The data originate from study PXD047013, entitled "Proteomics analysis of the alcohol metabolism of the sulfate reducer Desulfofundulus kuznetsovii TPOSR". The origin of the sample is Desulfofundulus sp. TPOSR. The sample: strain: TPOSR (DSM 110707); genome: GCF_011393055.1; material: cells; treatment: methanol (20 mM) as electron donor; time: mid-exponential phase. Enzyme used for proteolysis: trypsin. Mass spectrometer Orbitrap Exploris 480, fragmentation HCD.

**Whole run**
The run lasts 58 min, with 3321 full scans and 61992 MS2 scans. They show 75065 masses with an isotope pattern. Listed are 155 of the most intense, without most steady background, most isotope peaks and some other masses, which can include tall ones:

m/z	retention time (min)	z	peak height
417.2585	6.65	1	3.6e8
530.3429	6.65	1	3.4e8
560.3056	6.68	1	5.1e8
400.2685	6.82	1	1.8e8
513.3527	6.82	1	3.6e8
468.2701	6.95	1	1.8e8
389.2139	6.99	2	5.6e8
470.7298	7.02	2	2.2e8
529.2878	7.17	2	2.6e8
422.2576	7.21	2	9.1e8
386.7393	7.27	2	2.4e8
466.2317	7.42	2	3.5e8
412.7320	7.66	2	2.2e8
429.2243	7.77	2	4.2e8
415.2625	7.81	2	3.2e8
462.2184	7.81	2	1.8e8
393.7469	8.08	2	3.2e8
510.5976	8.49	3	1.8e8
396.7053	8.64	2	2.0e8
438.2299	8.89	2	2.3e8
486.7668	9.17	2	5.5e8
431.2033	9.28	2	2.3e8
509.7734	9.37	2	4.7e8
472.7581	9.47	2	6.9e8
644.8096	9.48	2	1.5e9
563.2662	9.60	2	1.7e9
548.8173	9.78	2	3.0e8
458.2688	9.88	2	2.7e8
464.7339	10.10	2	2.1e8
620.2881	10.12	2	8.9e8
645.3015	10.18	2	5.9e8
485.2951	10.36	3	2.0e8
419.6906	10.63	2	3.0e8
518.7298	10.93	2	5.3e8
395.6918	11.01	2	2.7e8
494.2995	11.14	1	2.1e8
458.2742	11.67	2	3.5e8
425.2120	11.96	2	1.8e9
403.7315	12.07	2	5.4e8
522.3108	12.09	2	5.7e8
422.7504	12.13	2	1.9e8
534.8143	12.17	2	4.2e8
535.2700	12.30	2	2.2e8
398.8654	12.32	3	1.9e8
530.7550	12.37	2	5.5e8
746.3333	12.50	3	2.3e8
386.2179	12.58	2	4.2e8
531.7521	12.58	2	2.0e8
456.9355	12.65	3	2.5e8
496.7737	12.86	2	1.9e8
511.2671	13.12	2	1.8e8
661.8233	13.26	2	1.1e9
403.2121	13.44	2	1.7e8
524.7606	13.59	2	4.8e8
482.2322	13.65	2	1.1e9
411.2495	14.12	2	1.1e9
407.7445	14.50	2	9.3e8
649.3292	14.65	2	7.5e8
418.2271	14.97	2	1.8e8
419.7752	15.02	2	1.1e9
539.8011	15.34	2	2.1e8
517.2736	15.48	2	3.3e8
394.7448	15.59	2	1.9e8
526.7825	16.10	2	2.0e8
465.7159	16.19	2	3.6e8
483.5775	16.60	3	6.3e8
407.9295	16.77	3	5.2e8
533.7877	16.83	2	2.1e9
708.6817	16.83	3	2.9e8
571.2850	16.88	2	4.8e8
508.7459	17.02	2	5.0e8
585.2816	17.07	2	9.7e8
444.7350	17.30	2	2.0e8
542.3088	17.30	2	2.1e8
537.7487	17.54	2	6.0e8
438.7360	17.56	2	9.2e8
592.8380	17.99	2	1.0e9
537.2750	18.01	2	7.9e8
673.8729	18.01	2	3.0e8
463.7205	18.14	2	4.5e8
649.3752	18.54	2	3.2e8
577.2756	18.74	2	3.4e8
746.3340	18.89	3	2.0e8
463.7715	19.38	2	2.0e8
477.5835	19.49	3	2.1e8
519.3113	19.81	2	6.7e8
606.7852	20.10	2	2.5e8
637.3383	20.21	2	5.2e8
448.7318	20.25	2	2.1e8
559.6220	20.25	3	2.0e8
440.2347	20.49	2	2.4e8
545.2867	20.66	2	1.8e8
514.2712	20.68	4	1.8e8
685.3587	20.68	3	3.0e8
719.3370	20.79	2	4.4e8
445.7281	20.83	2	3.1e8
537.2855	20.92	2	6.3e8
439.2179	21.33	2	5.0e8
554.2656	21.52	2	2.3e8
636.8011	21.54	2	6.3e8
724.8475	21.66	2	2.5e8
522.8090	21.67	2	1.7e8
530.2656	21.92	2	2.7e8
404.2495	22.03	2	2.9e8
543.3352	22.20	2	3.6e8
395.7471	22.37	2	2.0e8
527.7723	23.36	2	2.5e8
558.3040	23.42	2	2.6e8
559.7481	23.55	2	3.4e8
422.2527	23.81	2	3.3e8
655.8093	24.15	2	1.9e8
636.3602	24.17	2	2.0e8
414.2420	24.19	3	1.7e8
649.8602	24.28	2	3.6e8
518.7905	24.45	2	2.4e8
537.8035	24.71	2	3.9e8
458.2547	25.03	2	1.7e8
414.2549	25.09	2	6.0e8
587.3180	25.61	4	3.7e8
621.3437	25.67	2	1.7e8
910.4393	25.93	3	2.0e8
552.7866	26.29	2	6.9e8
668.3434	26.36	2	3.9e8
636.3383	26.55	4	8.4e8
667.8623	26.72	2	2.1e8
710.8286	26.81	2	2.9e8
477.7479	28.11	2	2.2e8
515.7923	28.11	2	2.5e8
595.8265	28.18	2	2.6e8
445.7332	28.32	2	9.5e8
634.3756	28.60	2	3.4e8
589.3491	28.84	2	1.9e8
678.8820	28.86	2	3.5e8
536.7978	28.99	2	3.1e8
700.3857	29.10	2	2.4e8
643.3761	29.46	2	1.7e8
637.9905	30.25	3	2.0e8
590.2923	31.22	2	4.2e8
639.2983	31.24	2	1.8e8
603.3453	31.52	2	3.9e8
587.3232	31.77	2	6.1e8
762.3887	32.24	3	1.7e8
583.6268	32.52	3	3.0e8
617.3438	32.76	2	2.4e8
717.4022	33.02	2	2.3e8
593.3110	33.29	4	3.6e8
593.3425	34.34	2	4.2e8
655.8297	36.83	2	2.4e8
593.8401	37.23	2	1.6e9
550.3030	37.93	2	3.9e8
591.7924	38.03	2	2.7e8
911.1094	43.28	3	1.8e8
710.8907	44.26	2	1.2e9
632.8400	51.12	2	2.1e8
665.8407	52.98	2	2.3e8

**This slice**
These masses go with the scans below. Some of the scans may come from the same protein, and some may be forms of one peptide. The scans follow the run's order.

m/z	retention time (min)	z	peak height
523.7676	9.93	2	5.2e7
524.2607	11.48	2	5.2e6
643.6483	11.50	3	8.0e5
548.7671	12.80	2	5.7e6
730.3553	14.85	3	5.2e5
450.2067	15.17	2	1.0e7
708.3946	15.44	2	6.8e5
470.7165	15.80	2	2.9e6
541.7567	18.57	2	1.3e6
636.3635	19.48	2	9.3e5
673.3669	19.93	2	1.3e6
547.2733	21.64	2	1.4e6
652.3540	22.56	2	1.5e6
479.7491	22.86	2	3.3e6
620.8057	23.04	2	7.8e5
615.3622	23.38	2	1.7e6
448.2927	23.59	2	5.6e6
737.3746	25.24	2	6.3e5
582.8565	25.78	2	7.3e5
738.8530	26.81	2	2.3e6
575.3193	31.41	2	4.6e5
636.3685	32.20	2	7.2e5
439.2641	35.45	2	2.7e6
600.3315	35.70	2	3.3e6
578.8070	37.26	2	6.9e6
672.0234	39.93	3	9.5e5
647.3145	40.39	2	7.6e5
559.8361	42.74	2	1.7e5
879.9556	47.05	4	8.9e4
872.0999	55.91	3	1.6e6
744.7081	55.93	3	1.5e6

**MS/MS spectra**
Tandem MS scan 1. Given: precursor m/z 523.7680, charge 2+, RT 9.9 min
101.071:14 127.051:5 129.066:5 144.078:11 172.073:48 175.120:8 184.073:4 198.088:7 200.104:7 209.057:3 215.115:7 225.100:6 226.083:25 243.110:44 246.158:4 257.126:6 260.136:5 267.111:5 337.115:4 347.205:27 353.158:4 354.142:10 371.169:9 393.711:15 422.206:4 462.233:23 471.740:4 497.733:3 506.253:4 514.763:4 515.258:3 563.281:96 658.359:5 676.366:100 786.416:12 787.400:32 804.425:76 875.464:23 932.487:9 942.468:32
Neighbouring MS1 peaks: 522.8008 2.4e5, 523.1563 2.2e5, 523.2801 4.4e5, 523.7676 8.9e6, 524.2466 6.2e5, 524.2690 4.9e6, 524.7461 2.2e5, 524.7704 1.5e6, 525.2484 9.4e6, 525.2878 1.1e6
Best match: NGAQLTDTAR (0.99)
Fragment annotation: 101.071 imm. Q; 129.066 internal GA; 144.078 a2; 172.073 b2; 175.120 y1; 200.104 internal AQ; 215.115 a3; 225.100 b3-H2O; 226.083 b3-NH3; 243.110 b3; 246.158 y2; 257.126 internal GAQ; 347.205 y3; 353.158 b4-H2O; 354.142 b4-NH3; 371.169 b4; 393.711 y7-H2O++; 462.233 y4; 514.763 precursor-H2O++; 515.258 precursor-NH3++; 563.281 y5; 658.359 y6-H2O; 676.366 y6; 786.416 y7-H2O; 787.400 y7-NH3; 804.425 y7; 875.464 y8; 932.487 y9

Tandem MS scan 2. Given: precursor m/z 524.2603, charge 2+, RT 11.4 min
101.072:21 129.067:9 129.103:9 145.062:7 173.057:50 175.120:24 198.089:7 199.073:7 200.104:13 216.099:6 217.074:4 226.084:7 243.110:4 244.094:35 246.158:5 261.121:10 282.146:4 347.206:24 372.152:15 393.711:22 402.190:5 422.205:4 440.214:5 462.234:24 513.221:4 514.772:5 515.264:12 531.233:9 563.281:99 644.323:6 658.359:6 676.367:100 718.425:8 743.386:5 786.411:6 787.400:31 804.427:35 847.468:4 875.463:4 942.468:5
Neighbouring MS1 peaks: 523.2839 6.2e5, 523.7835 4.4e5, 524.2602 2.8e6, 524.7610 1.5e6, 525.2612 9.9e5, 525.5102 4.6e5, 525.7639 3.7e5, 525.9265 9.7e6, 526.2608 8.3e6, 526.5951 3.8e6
Relative to scan 1, the neutral mass is about 0.98 Da heavier. Recurring here: scan 1's y1, y2, y3, y4, y5, y6, y7 and y8. Shifted by that mass: that scan's b2 to 173.057, b3 to 244.094, b4 to 372.152.
Best match: N(+0.98)GAQLTDTAR (0.98)
Fragment annotation: 101.072 imm. Q; 129.067 internal GA; 145.062 a2; 173.057 b2; 175.120 y1; 200.104 internal AQ; 216.099 a3; 226.084 b3-H2O; 244.094 b3; 246.158 y2; 282.146 y5++; 347.206 y3; 372.152 b4; 393.711 y7-H2O++; 462.234 y4; 563.281 y5; 658.359 y6-H2O; 676.367 y6; 786.411 y7-H2O; 787.400 y7-NH3; 804.427 y7; 875.463 y8

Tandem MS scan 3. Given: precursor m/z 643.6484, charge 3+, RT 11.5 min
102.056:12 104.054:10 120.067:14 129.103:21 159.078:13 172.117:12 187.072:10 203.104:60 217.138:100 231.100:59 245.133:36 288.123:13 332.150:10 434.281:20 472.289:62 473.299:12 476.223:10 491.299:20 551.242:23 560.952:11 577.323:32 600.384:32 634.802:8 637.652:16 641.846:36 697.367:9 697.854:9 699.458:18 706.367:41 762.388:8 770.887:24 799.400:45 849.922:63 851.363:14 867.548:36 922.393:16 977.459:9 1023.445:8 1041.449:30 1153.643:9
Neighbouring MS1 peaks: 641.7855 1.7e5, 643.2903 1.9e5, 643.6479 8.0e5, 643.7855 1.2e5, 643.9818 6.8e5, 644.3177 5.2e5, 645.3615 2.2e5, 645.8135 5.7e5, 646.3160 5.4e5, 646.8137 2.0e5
Best match: TETGEEEGDNPAVKPVTR (0.99)
Fragment annotation: 102.056 imm. E; 159.078 internal TG; 187.072 internal GE; 203.104 a2; 231.100 b2; 288.123 internal ETG; 332.150 b3; 434.281 y8++; 472.289 y4; 491.299 y9++; 577.323 y11++; 600.384 y5; 637.652 precursor-H2O+++; 641.846 y12++; 697.367 y13-H2O++; 697.854 y13-NH3++; 699.458 y6; 706.367 y13++; 770.887 y14++; 799.400 y15++; 849.922 y16++; 867.548 y8; 1153.643 y11

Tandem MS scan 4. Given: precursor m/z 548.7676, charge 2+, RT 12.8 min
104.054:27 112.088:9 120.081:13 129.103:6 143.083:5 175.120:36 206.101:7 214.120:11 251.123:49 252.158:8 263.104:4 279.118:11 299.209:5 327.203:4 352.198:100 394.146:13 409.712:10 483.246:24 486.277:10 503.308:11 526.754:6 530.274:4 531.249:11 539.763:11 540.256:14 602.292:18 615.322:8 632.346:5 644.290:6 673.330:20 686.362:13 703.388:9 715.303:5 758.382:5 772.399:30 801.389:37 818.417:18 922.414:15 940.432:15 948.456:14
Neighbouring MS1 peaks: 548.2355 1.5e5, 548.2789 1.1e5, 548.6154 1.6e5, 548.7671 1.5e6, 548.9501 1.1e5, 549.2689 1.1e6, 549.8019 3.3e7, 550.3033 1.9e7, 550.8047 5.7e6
Best match: MFDAETARR (0.99)
Fragment annotation: 104.054 imm. M; 112.088 imm. R-NH3; 120.081 imm. F; 175.120 y1; 251.123 a2; 252.158 y4++; 263.104 internal FD; 279.118 b2; 352.198 y6++; 394.146 b3; 409.712 y7++; 483.246 y8++; 486.277 y4-NH3; 503.308 y4; 539.763 precursor-H2O++; 540.256 precursor-NH3++; 615.322 y5-NH3; 632.346 y5; 686.362 y6-NH3; 703.388 y6; 801.389 y7-NH3; 818.417 y7; 922.414 b8; 948.456 y8-NH3

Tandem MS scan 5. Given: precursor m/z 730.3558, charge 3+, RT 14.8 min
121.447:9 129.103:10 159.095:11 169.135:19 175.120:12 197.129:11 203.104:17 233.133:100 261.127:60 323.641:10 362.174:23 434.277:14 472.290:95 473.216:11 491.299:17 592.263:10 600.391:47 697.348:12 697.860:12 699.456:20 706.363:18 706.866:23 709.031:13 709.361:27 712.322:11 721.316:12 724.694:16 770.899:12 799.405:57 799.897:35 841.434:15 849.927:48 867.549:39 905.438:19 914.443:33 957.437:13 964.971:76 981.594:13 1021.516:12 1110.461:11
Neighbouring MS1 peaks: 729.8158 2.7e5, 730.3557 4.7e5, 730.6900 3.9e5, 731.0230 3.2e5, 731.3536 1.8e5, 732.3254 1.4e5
Relative to scan 3, the neutral mass is about 260.12 Da heavier. Recurring here: scan 3's y6, y8, y8++, y9++, y13++, y14++, y15++ and y16++. Shifted by that mass: that scan's b3 to 592.263 (b5 here).
Best match: M(+15.99)LTETGEEEGDNPAVKPVTR (0.99)
Fragment annotation: 175.120 y1; 197.129 b2-CH4SO; 233.133 a2; 261.127 b2; 362.174 b3; 434.277 y8++; 472.290 y4; 473.216 b4-H2O; 491.299 y9++; 592.263 b5; 600.391 y5; 697.348 y13-H2O++; 697.860 y13-NH3++; 699.456 y6; 706.363 y13++; 706.866 y13++ 13C; 724.694 precursor-NH3+++; 770.899 y14++; 799.405 y15++; 849.927 y16++; 867.549 y8; 905.438 y17-H2O++; 914.443 y17++; 957.437 b18++; 964.971 y18++; 981.594 y9; 1021.516 y19++

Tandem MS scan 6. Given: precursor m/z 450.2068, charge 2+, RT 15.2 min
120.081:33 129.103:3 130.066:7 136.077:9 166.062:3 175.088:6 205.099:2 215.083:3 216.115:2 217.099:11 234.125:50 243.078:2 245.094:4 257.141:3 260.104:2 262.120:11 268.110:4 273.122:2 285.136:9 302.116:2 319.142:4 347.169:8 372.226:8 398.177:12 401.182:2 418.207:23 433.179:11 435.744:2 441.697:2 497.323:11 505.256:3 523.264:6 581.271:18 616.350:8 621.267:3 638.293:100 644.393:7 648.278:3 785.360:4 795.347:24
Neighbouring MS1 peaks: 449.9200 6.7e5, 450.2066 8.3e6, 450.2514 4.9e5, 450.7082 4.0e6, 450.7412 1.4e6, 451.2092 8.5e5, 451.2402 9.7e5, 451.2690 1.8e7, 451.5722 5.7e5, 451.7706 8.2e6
Best match: NFGYAGRD (0.99)
Fragment annotation: 120.081 imm. F; 136.077 imm. Y; 205.099 internal FG; 234.125 a2; 245.094 b2-NH3; 262.120 b2; 273.122 y2-NH3; 302.116 b3-NH3; 319.142 b3; 347.169 y3; 401.182 y4-NH3; 418.207 y4; 441.697 precursor-NH3++; 581.271 y5; 621.267 y6-NH3; 638.293 y6; 785.360 y7

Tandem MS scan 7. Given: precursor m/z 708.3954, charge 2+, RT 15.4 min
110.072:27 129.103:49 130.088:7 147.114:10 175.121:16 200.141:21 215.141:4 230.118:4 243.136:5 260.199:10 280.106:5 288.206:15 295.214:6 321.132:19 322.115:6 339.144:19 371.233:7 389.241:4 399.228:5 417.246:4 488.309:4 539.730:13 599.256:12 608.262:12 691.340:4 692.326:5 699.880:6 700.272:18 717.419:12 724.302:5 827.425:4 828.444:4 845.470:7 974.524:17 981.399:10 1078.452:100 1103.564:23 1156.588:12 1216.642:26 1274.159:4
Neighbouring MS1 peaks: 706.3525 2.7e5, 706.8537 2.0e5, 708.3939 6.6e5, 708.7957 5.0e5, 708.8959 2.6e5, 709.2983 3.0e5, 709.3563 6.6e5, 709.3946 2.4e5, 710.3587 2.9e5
Best match: AKLEEQGATVEIK (0.99)
Fragment annotation: 129.103 y1-H2O; 130.088 y1-NH3; 147.114 y1; 200.141 b2; 260.199 y2; 295.214 b3-H2O; 371.233 y3-H2O; 389.241 y3; 488.309 y4; 699.880 precursor-NH3++; 717.419 y7; 827.425 b8; 828.444 y8-NH3; 845.470 y8; 974.524 y9; 1103.564 y10; 1156.588 b11; 1216.642 y11

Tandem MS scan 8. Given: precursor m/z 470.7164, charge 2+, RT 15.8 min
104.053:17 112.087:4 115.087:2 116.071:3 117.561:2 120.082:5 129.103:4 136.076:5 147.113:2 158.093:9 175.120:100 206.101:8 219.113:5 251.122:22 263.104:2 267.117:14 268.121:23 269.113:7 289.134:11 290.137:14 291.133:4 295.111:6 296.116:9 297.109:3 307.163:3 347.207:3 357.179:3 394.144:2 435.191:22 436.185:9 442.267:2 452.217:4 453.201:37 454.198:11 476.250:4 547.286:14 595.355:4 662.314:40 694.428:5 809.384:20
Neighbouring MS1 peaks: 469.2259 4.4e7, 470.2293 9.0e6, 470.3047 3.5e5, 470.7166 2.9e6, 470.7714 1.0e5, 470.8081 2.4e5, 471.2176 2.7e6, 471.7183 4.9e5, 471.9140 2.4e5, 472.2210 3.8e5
Against scan 4, this peptide measures about 156.10 Da lighter. The peaks in common include scan 4's b3 and y1. Shifted by that mass: that scan's y4 to 347.207 (y3 here), y5 to 476.250 (y4 here), y6 to 547.286 (y5 here), y7 to 662.314 (y6 here).
Best match: MFDAETAR (0.99)
Fragment annotation: 104.053 imm. M; 112.087 imm. R-NH3; 120.082 imm. F; 158.093 y1-NH3; 175.120 y1; 251.122 a2; 263.104 internal FD; 347.207 y3; 394.144 b3; 476.250 y4; 547.286 y5; 662.314 y6; 809.384 y7

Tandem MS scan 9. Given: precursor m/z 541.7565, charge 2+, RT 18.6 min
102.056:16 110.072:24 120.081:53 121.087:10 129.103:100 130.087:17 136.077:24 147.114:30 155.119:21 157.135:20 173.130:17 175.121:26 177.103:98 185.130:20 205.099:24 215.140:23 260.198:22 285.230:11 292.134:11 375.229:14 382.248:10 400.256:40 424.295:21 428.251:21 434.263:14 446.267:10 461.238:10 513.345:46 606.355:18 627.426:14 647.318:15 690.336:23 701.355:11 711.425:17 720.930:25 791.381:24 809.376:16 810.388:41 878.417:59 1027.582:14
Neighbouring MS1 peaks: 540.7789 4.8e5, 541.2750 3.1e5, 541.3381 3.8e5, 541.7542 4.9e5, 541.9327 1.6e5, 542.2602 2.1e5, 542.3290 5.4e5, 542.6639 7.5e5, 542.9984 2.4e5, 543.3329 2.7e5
Best match: GFSTDEADLK (0.99)
Fragment annotation: 102.056 imm. E; 120.081 imm. F; 129.103 y1-H2O; 130.087 y1-NH3; 147.114 y1; 177.103 a2; 205.099 b2; 260.198 y2; 292.134 b3; 375.229 y3; 428.251 y4-H2O; 446.267 y4; 690.336 y6; 791.381 y7; 878.417 y8

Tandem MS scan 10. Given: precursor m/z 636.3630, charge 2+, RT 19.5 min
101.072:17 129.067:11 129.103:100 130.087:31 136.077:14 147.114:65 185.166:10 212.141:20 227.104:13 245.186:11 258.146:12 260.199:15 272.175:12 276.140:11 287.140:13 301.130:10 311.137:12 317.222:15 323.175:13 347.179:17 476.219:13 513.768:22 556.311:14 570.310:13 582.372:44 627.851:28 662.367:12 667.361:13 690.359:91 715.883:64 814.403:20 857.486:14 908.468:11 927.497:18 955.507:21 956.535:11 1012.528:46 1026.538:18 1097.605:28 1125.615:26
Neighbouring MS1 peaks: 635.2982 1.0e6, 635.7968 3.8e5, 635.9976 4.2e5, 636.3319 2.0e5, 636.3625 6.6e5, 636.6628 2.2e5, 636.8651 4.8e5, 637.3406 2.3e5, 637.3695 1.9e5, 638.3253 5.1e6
Best match: RYEIQPPAGIK (0.80); alternatively another sequence or form (0.20)
Fragment annotation: 101.072 imm. Q; 129.067 internal AG; 129.103 y1-H2O; 130.087 y1-NH3; 136.077 imm. Y; 147.114 y1; 260.199 y2; 317.222 y3; 323.175 internal QPP; 582.372 y6; 627.851 precursor-NH3++; 662.367 a5; 690.359 b5; 955.507 b8; 1012.528 b9; 1097.605 y10-H2O; 1125.615 b10

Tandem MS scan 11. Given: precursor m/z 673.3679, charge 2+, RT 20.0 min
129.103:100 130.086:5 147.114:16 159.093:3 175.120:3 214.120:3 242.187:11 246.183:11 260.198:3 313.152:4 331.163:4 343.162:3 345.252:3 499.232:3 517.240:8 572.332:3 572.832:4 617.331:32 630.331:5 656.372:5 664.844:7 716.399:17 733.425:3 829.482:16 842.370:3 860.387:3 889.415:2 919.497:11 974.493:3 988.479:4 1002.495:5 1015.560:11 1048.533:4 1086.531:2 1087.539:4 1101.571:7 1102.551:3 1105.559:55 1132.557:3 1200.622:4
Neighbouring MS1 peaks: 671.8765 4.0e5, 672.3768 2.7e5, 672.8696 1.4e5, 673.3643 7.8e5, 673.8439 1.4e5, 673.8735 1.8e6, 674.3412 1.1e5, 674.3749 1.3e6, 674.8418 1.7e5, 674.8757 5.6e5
Best match: SDKWIGNGEVIK (0.90)
Fragment annotation: 129.103 y1-H2O; 130.086 y1-NH3; 147.114 y1; 159.093 imm. W; 242.187 y2-H2O; 260.198 y2; 313.152 b3-H2O; 331.163 b3; 499.232 b4-H2O; 517.240 b4; 572.332 y10++; 572.832 y10++ 13C; 630.331 b5; 664.844 precursor-NH3++; 716.399 y7; 829.482 y8; 1015.560 y9; 1086.531 b10

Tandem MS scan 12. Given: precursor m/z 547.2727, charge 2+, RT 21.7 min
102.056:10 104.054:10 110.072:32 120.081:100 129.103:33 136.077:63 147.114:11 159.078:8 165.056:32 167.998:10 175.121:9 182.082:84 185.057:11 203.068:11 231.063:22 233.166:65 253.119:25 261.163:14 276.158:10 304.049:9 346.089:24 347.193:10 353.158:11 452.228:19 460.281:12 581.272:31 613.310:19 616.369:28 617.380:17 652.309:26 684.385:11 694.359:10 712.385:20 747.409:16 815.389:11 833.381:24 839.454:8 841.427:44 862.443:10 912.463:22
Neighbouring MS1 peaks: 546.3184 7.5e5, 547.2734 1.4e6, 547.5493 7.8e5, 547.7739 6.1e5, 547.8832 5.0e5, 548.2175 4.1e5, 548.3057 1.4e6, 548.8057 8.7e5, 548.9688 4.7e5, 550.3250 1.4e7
Best match: FLASHGVEAY (0.99)
Fragment annotation: 102.056 imm. E; 110.072 imm. H; 120.081 imm. F; 136.077 imm. Y; 159.078 internal AS; 182.082 y1; 233.166 a2; 253.119 y2; 261.163 b2; 353.158 internal ASHG; 613.310 b6; 684.385 a7; 694.359 b7-H2O; 712.385 b7; 815.389 y8-H2O; 833.381 y8; 841.427 b8; 912.463 b9

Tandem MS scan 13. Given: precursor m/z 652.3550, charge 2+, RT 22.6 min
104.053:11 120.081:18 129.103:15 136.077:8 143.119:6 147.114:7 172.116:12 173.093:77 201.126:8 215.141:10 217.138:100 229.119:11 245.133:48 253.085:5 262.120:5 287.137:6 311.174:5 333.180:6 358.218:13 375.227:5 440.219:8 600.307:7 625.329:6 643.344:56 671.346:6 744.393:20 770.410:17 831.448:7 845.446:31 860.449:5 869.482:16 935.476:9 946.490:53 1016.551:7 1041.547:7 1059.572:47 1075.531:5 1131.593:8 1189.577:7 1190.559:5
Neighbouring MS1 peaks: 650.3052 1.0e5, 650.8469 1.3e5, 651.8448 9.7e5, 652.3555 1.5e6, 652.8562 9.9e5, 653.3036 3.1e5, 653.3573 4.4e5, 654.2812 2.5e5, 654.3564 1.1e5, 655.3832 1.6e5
Best match: MILTTTPNVEGK (0.99)
Fragment annotation: 104.053 imm. M; 129.103 y1-H2O; 147.114 y1; 201.126 internal VE-CO; 215.141 internal LT; 217.138 a2; 229.119 internal VE; 245.133 b2; 311.174 internal PNV; 333.180 y3; 358.218 b3; 440.219 internal PNVE; 625.329 y6-H2O; 643.344 y6; 744.393 y7; 845.446 y8; 946.490 y9; 1059.572 y10

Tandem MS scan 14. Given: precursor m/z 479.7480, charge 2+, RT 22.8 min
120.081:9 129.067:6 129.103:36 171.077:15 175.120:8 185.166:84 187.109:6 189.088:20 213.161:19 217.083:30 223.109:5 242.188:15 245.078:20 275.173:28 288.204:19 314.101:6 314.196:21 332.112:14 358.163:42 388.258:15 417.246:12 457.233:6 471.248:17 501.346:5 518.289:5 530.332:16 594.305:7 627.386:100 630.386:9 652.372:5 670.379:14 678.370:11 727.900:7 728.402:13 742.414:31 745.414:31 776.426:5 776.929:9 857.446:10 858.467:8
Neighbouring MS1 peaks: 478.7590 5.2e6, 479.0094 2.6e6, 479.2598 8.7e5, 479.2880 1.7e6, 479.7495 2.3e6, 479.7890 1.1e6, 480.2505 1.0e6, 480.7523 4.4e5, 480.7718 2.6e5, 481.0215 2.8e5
Best match: TDDPLEIR (0.99)
Fragment annotation: 175.120 y1; 189.088 a2; 217.083 b2; 288.204 y2; 314.101 b3-H2O; 314.196 y5++; 332.112 b3; 417.246 y3; 530.332 y4; 627.386 y5; 742.414 y6; 857.446 y7

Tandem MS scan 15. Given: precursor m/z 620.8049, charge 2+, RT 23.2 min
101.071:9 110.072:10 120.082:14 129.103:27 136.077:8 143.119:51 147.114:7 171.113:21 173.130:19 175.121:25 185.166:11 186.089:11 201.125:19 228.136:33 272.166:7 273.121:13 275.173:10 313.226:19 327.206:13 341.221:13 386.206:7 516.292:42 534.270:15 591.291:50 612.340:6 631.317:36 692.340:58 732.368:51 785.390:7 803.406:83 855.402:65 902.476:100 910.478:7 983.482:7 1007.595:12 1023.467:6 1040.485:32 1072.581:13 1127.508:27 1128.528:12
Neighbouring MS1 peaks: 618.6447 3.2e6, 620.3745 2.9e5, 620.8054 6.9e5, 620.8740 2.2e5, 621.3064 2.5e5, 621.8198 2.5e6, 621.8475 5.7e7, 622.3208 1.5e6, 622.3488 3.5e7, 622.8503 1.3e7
Best match: LSGQYTGPFDR (0.99)
Fragment annotation: 101.071 imm. Q; 120.082 imm. F; 136.077 imm. Y; 173.130 a2; 175.121 y1; 201.125 b2; 273.121 y2-NH3; 386.206 b4; 534.270 y4; 591.291 y5; 692.340 y6; 855.402 y7; 1023.467 y9-NH3; 1040.485 y9; 1127.508 y10

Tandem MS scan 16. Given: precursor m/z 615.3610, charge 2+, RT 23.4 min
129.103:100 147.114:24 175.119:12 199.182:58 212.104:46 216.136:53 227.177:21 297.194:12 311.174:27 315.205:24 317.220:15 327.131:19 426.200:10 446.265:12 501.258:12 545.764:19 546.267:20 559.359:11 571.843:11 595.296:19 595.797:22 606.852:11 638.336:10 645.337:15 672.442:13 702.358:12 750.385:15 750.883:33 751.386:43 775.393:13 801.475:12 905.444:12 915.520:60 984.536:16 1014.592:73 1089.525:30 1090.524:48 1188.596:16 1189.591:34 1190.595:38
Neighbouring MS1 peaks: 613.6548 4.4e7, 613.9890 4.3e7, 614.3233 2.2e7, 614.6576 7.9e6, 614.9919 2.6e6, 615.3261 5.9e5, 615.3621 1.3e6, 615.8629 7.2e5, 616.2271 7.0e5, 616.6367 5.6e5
Best match: SKVNEILEAVK (0.99)
Fragment annotation: 129.103 y1-H2O; 147.114 y1; 216.136 b2; 297.194 b3-H2O; 315.205 b3; 317.220 y3; 446.265 y4; 571.843 y10++; 606.852 precursor-NH3++; 672.442 y6; 801.475 y7; 915.520 y8; 984.536 b9; 1014.592 y9

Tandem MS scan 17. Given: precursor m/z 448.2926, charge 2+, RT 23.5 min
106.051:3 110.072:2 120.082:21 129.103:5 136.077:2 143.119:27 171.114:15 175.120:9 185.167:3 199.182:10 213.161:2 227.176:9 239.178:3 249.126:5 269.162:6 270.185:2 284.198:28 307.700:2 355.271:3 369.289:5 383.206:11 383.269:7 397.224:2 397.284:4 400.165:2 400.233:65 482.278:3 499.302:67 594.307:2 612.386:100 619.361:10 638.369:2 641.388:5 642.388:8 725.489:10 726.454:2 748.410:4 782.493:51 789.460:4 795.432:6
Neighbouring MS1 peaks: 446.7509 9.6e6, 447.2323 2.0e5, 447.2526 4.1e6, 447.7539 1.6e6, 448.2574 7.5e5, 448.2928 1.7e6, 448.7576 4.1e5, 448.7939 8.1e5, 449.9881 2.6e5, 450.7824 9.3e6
Best match: LGIIVPQR (0.99)
Fragment annotation: 143.119 a2; 171.114 b2; 175.120 y1; 185.167 internal IV-CO; 199.182 internal II-CO; 213.161 internal IV; 227.176 internal II; 284.198 b3; 369.289 a4; 383.206 y3-NH3; 383.269 internal GIIV; 397.284 b4; 400.233 y3; 482.278 y4-NH3; 499.302 y4; 612.386 y5; 782.493 y7

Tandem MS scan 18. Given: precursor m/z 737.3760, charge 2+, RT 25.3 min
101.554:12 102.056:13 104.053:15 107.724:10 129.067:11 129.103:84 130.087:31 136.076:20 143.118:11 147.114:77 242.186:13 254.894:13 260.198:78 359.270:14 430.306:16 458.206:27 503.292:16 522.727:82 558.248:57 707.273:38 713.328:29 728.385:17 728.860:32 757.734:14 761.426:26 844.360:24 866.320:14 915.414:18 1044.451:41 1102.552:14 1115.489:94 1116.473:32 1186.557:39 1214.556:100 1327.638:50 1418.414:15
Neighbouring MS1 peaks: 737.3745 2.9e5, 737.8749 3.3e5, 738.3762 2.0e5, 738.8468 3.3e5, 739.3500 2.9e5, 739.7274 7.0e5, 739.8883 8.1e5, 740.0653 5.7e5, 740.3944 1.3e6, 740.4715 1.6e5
Best match: NTRPEDMAEAVLK (0.99)
Fragment annotation: 102.056 imm. E; 104.053 imm. M; 129.103 y1-H2O; 130.087 y1-NH3; 147.114 y1; 242.186 y2-H2O; 260.198 y2; 359.270 y3; 430.306 y4; 458.206 b8++; 522.727 b9++; 558.248 b10++; 713.328 b6; 728.860 precursor-NH3++; 761.426 y7; 844.360 b7; 915.414 b8; 1044.451 b9; 1102.552 y10; 1115.489 b10; 1186.557 a11; 1214.556 b11; 1327.638 b12

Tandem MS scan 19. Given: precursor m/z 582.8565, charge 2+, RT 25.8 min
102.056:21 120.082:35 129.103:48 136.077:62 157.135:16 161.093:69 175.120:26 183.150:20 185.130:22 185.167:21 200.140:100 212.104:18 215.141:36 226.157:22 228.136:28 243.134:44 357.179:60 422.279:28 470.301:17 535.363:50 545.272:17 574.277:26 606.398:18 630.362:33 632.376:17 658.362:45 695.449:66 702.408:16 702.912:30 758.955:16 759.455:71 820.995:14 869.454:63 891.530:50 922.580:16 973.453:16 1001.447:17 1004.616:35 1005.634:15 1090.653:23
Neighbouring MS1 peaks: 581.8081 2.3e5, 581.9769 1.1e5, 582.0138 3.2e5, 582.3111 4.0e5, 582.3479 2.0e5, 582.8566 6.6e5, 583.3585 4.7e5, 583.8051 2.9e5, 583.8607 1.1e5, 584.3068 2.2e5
Best match: IENLPKPVIAA (0.99)
Fragment annotation: 102.056 imm. E; 161.093 y2; 215.141 a2; 243.134 b2; 357.179 b3; 422.279 internal PKPV; 470.301 y5; 535.363 internal PKPVI; 606.398 internal PKPVIA; 695.449 y7; 891.530 b8; 922.580 y9; 1004.616 b9

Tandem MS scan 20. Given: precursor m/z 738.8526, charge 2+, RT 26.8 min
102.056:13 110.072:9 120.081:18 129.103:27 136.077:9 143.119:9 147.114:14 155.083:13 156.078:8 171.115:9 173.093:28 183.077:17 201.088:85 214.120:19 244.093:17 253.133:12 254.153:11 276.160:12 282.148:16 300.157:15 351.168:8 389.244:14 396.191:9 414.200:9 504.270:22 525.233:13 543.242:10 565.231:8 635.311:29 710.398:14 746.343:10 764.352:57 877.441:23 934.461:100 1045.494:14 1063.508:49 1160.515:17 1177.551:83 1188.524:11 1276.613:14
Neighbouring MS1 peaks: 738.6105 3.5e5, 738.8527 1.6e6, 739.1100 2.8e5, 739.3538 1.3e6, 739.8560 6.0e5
Best match: EAVNEGLEMDLEK (0.99)
Fragment annotation: 102.056 a1; 129.103 y1-H2O; 143.119 internal AV-CO; 147.114 y1; 171.115 internal AV; 173.093 a2; 183.077 b2-H2O; 201.088 b2; 214.120 internal VN; 244.093 internal NE; 276.160 y2; 282.148 b3-H2O; 300.157 b3; 389.244 y3; 396.191 b4-H2O; 414.200 b4; 504.270 y4; 525.233 b5-H2O; 543.242 b5; 635.311 y5; 746.343 y6-H2O; 764.352 y6; 877.441 y7; 934.461 y8; 1045.494 y9-H2O; 1063.508 y9; 1160.515 y10-NH3; 1177.551 y10; 1276.613 y11

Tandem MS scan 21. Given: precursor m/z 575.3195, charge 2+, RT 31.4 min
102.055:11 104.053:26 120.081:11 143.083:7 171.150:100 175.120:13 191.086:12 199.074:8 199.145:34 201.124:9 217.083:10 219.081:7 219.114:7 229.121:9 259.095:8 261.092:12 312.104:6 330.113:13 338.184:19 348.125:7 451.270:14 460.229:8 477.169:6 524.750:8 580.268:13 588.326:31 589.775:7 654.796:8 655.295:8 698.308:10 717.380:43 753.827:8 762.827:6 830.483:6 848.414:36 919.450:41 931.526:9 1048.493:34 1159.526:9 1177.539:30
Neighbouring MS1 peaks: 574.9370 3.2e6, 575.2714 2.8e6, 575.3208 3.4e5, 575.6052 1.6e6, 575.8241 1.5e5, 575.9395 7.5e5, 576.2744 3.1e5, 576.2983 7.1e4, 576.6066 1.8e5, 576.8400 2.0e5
Best match: FATITDIVGGR (0.80); alternatively another sequence or form (0.20)
Fragment annotation: 120.081 imm. F; 175.120 y1; 219.114 b2; 830.483 y8; 931.526 y9

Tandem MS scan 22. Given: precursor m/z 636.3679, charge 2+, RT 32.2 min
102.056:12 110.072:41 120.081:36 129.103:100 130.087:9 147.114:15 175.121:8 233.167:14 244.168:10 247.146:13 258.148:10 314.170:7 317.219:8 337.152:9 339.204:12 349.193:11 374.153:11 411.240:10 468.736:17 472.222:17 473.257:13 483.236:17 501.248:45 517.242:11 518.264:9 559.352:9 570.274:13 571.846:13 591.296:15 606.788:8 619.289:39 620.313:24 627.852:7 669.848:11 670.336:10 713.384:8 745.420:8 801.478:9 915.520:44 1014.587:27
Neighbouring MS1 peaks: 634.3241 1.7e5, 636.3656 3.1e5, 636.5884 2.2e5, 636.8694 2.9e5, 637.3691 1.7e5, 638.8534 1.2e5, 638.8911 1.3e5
Against scan 16, the neutral mass is about 42.01 Da heavier. Shared peaks include scan 16's y1, y3, y7, y8 and y9. Moved by the same mass: that scan's b2 to 258.148.
Best match: SK(+42.01)VNEILEAVK (0.65); alternatively (+42.01)-SKVNEILEAVK (0.35)
The fragments leave the site open.
Fragment annotation for the leading candidate: 102.056 imm. E; 129.103 y1-H2O; 130.087 y1-NH3; 147.114 y1; 258.148 b2; 317.219 y3; 339.204 b3-H2O; 559.352 y5; 627.852 precursor-NH3++; 713.384 b6; 801.478 y7; 915.520 y8; 1014.587 y9

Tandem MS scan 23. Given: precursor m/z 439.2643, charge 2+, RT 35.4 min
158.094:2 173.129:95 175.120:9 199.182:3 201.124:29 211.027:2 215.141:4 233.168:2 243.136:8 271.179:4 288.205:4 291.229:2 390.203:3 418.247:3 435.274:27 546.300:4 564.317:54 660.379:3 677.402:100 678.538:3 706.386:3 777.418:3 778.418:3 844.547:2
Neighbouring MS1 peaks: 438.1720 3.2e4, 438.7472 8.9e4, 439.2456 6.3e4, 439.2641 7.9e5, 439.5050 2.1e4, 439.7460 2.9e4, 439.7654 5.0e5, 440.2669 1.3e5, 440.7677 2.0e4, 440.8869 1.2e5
Best match: SLLEFIR (0.99)
Fragment annotation: 158.094 y1-NH3; 173.129 a2; 175.120 y1; 201.124 b2; 215.141 internal LE-CO; 243.136 internal LE; 271.179 y2-NH3; 288.205 y2; 390.203 internal LEF; 418.247 y3-NH3; 435.274 y3; 546.300 y4-H2O; 564.317 y4; 660.379 y5-NH3; 677.402 y5

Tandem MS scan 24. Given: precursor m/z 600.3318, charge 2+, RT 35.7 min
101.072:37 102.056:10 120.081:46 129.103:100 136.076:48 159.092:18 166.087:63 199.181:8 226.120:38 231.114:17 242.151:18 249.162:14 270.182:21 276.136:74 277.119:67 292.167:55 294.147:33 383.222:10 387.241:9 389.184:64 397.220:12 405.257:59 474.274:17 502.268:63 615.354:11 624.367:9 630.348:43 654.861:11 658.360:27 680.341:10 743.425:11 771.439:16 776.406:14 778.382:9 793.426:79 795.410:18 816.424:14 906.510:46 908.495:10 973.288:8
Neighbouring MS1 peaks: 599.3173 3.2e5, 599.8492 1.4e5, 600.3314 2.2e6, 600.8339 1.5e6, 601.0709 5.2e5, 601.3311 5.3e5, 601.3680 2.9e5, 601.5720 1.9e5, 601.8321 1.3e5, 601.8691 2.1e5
Best match: YKIPQYIQF (0.99)
Fragment annotation: 101.072 imm. Q; 120.081 imm. F; 136.076 imm. Y; 166.087 y1; 226.120 internal PQ; 242.151 internal IQ; 276.136 y2-H2O; 277.119 y2-NH3; 292.167 b2; 294.147 y2; 387.241 b3-H2O; 389.184 internal PQY; 397.220 b6++; 405.257 b3; 502.268 internal IPQY; 776.406 b6-NH3; 778.382 y6-NH3; 793.426 b6; 795.410 y6; 906.510 b7; 908.495 y7

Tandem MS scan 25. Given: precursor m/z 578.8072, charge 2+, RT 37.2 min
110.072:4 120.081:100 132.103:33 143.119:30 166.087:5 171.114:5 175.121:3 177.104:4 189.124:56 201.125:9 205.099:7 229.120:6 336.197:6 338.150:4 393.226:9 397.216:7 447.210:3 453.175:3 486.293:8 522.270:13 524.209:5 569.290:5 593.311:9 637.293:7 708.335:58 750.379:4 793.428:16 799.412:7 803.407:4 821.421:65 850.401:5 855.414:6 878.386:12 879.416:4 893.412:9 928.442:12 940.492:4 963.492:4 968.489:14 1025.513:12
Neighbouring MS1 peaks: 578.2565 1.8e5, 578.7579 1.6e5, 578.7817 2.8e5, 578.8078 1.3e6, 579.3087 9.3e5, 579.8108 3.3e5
Best match: ALAHEADLFGL (0.99)
Fragment annotation: 110.072 imm. H; 120.081 imm. F; 132.103 y1; 171.114 y2-H2O; 177.104 internal FG-CO; 189.124 y2; 201.125 internal DL-CO; 205.099 internal FG; 229.120 internal DL; 336.197 y3; 338.150 internal AHE; 393.226 b4; 453.175 internal HEAD; 522.270 b5; 593.311 b6; 708.335 b7; 793.428 a8; 803.407 b8-H2O; 821.421 b8; 940.492 a9; 968.489 b9; 1025.513 b10

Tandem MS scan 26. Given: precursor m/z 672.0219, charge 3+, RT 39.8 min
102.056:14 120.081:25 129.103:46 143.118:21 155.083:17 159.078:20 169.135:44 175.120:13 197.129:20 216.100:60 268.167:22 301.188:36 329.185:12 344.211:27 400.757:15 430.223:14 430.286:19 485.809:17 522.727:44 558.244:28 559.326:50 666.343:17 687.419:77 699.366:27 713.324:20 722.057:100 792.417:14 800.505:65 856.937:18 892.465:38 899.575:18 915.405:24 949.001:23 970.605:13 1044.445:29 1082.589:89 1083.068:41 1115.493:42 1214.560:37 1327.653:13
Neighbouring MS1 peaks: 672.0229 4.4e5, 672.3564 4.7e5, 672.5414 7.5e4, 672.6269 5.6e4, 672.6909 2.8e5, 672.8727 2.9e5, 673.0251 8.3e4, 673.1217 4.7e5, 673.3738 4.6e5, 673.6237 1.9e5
Compared with scan 18, this peptide measures about 540.31 Da heavier. The peaks in common include that scan's b6, b8, b9, b9++, b10, b10++, b11 and b12. Shifted by that mass: scan 18's y1 to 687.419 (y6 here), y2 to 800.505 (y7 here), y3 to 899.575 (y8 here), y4 to 970.605 (y9 here).
Best match: NTRPEDMAEAVLKEALAR (0.99)
Fragment annotation: 102.056 imm. E; 175.120 y1; 216.100 b2; 329.185 internal KEA; 344.211 y6++; 400.757 y7++; 430.286 y4; 485.809 y9++; 522.727 b9++; 558.244 b10++; 559.326 y5; 666.343 precursor-NH3+++; 687.419 y6; 713.324 b6; 800.505 y7; 899.575 y8; 915.405 b8; 970.605 y9; 1044.445 b9; 1115.493 b10; 1214.560 b11; 1327.653 b12

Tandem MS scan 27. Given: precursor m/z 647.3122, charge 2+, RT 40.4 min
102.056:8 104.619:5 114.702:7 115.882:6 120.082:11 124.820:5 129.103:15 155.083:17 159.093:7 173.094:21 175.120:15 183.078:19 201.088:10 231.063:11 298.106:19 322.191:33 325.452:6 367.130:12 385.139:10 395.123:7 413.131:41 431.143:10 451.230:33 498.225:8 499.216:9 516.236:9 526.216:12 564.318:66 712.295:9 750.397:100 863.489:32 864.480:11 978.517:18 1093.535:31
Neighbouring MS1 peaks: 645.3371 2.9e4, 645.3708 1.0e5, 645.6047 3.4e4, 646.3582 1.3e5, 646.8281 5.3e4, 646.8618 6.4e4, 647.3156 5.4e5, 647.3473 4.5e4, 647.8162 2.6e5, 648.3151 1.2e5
Best match: EADDLWLEFR (0.99)
Fragment annotation: 102.056 a1; 120.082 imm. F; 159.093 imm. W; 173.094 a2; 175.120 y1; 183.078 b2-H2O; 201.088 b2; 231.063 internal DD; 298.106 b3-H2O; 322.191 y2; 413.131 b4-H2O; 431.143 b4; 451.230 y3; 526.216 b5-H2O; 564.318 y4; 712.295 b6-H2O; 750.397 y5; 863.489 y6; 978.517 y7; 1093.535 y8

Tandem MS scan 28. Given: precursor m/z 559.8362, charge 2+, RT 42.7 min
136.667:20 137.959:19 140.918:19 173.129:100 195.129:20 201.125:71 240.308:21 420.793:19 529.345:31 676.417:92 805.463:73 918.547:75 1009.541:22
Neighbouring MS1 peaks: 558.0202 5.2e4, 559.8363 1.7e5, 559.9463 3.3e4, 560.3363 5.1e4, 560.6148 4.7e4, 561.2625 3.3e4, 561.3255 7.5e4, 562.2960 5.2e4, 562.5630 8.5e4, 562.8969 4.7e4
Against scan 23, this peptide measures about 241.14 Da heavier. Recurring here: scan 23's b2. Moved by the same mass: that scan's y2 to 529.345 (y4 here), y3 to 676.417 (y5 here), y4 to 805.463 (y6 here), y5 to 918.547 (y7 here).
Best match: SLLEFIRLQ (0.99)
Fragment annotation: 173.129 a2; 201.125 b2; 529.345 y4; 676.417 y5; 805.463 y6; 918.547 y7

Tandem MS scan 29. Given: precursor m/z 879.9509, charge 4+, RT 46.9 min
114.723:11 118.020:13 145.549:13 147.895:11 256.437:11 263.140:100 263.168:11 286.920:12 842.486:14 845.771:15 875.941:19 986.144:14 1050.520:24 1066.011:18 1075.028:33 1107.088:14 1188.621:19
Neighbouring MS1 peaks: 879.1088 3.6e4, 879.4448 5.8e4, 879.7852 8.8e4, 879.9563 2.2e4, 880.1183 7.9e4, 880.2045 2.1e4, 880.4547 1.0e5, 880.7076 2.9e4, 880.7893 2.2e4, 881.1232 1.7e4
Best match: no peptide assigned

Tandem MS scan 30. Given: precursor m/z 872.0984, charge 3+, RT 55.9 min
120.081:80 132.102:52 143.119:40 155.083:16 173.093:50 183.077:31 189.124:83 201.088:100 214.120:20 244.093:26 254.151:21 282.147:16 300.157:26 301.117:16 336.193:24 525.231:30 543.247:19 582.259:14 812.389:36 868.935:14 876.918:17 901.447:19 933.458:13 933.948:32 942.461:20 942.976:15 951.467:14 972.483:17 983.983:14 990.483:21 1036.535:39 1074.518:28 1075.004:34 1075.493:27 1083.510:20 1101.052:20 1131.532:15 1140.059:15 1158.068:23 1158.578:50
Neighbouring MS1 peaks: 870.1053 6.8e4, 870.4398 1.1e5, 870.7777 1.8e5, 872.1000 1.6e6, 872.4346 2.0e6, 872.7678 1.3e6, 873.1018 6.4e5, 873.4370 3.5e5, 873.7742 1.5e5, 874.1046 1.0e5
Against scan 20, the neutral mass is about 1137.58 Da heavier. Recurring here: that scan's b2, b3 and b5.
Best match: EAVNEGLEMDLEKALAHEADLFGL (0.99)
Fragment annotation: 120.081 imm. F; 132.102 y1; 173.093 a2; 183.077 b2-H2O; 189.124 y2; 201.088 b2; 214.120 internal VN; 244.093 internal NE; 282.147 b3-H2O; 300.157 b3; 301.117 internal NEG; 336.193 y3; 525.231 b5-H2O; 543.247 b5; 582.259 b6-H2O; 901.447 y8; 942.461 y17-H2O++; 951.467 y17++; 972.483 y9; 990.483 b18++; 1036.535 y19++; 1074.518 b20-H2O++; 1075.004 b20-NH3++; 1083.510 b20++; 1101.052 y20++; 1131.532 b21-NH3++; 1140.059 b21++; 1158.068 y21++; 1158.578 y21++ 13C

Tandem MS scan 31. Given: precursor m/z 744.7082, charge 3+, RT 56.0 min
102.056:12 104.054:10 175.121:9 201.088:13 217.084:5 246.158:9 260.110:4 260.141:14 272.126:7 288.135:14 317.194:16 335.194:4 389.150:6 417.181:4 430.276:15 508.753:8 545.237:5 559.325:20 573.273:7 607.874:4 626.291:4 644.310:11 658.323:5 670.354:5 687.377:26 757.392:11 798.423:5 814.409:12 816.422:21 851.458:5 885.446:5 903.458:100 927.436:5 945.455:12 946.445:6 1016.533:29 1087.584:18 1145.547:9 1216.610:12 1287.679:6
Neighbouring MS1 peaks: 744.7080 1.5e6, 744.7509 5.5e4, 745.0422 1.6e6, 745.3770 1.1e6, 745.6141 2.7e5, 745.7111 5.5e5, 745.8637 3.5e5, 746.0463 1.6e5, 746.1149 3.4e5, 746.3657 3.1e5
Best match: TWEQVLGMAEAISEQELAAR (0.99)
Fragment annotation: 102.056 imm. E; 104.054 imm. M; 175.121 y1; 201.088 internal AE; 217.084 internal SE; 246.158 y2; 260.141 a2; 272.126 internal AEA; 288.135 b2; 317.194 y3; 335.194 y6-H2O++; 389.150 internal GMAE; 417.181 b3; 430.276 y4; 545.237 b4; 559.325 y5; 626.291 b5-H2O; 644.310 b5; 670.354 y6-NH3; 687.377 y6; 757.392 b6; 798.423 y7-H2O; 814.409 b7; 816.422 y7; 885.446 y8-H2O; 903.458 y8; 927.436 b8-H2O; 945.455 b8; 1016.533 y9; 1087.584 y10; 1145.547 b10; 1216.610 y11; 1287.679 y12

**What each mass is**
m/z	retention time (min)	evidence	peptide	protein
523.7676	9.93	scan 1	NGAQLTDTAR	rpsP
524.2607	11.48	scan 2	N(+0.98)GAQLTDTAR	rpsP
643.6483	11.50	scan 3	TETGEEEGDNPAVKPVTR	rpoZ
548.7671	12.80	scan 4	MFDAETARR	short-chain-enoyl-CoA hydratase (A0A1M6KEN0)
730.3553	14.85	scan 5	M(+15.99)LTETGEEEGDNPAVKPVTR	rpoZ
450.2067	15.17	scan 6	NFGYAGRD	era
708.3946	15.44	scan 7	AKLEEQGATVEIK	rplL
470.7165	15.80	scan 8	MFDAETAR	short-chain-enoyl-CoA hydratase (A0A1M6KEN0)
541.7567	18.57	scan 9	GFSTDEADLK	Uncharacterized protein (A0A1M6E0V1)
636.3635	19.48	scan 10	RYEIQPPAGIK (uncertain)	DNA segregation ATPase FtsK/SpoIIIE, S-DNA-T family (A0A1M6BB59), if the peptide is right
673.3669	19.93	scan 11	SDKWIGNGEVIK	Uncharacterized protein (A0A1M6E0V1)
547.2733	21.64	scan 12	FLASHGVEAY	hisG
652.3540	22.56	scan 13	MILTTTPNVEGK	UPF0145 protein SAMN02745219_00962 (A0A1M6DLC1)
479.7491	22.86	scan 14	TDDPLEIR	Fatty-acyl-CoA synthase (A0A1M6FGX7)
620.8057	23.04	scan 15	LSGQYTGPFDR	Uncharacterized protein (A0A1M6E0V1)
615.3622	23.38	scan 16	SKVNEILEAVK	rplL
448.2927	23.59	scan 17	LGIIVPQR	Uncharacterized protein (A0A1M6E0V1)
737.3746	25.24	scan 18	NTRPEDMAEAVLK	Acetyl-CoA acetyltransferase (A0A1M6GSN5)
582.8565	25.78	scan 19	IENLPKPVIAA	short-chain-enoyl-CoA hydratase (A0A1M6KEN0)
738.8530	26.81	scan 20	EAVNEGLEMDLEK	short-chain-enoyl-CoA hydratase (A0A1M6KEN0)
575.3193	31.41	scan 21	FATITDIVGGR (uncertain)	UPF0145 protein SAMN02745219_00962 (A0A1M6DLC1), if the peptide is right
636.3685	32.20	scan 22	SK(+42.01)VNEILEAVK (site uncertain)	rplL
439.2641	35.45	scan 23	SLLEFIR	Sensor_kinase_SpoOB-type, alpha-helical domain (A0A1M6FIA0)
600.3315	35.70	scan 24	YKIPQYIQF	Fatty-acyl-CoA synthase (A0A1M6FGX7)
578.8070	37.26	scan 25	ALAHEADLFGL	short-chain-enoyl-CoA hydratase (A0A1M6KEN0)
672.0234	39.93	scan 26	NTRPEDMAEAVLKEALAR	Acetyl-CoA acetyltransferase (A0A1M6GSN5)
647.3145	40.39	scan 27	EADDLWLEFR	Predicted nucleic acid-binding protein, contains PIN domain (A0A1M6MNL7)
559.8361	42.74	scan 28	SLLEFIRLQ	Sensor_kinase_SpoOB-type, alpha-helical domain (A0A1M6FIA0)
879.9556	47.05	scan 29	no label	-
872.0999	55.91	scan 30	EAVNEGLEMDLEKALAHEADLFGL	short-chain-enoyl-CoA hydratase (A0A1M6KEN0)
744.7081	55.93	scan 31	TWEQVLGMAEAISEQELAAR	Fatty-acyl-CoA synthase (A0A1M6FGX7)

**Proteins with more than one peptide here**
- Scans 3 and 5: 2 peptides of DNA-directed RNA polymerase subunit omega (rpoZ, A0A1M6BQE5, Desulfofundulus thermosubterraneus). These scans cover residues 29-48 of its 68 residues.
- Scans 4, 8, 19, 20, 25 and 30: 6 peptides of short-chain-enoyl-CoA hydratase (SAMN02745219_02857, A0A1M6KEN0, Desulfofundulus thermosubterraneus). These scans cover residues 93-103, 167-175 and 212-235 of its 260 residues.
- Scans 7, 16 and 22: 2 peptides of Large ribosomal subunit protein bL12 (rplL, A0A1M6LZB9, Desulfofundulus thermosubterraneus). These scans cover residues 2-12 and 116-128 of its 128 residues.
- Scans 9, 11, 15 and 17: 4 peptides of Uncharacterized protein (SAMN02745219_01085, A0A1M6E0V1, Desulfofundulus thermosubterraneus). These scans cover residues 46-57, 231-240, 253-263 and 431-438 of its 538 residues.
- Scans 14, 24 and 31: 3 peptides of Fatty-acyl-CoA synthase (SAMN02745219_01463, A0A1M6FGX7, Desulfofundulus thermosubterraneus). These scans cover residues 164-183, 352-359 and 510-518 of its 554 residues.
- Scans 18 and 26: 2 peptides of Acetyl-CoA acetyltransferase (SAMN02745219_01817, A0A1M6GSN5, Desulfofundulus thermosubterraneus). These scans cover residues 24-41 of its 391 residues.
- Scans 23 and 28: 2 peptides of Sensor_kinase_SpoOB-type, alpha-helical domain (SAMN02745219_01478, A0A1M6FIA0, Desulfofundulus thermosubterraneus). These scans cover residues 5-13 of its 190 residues.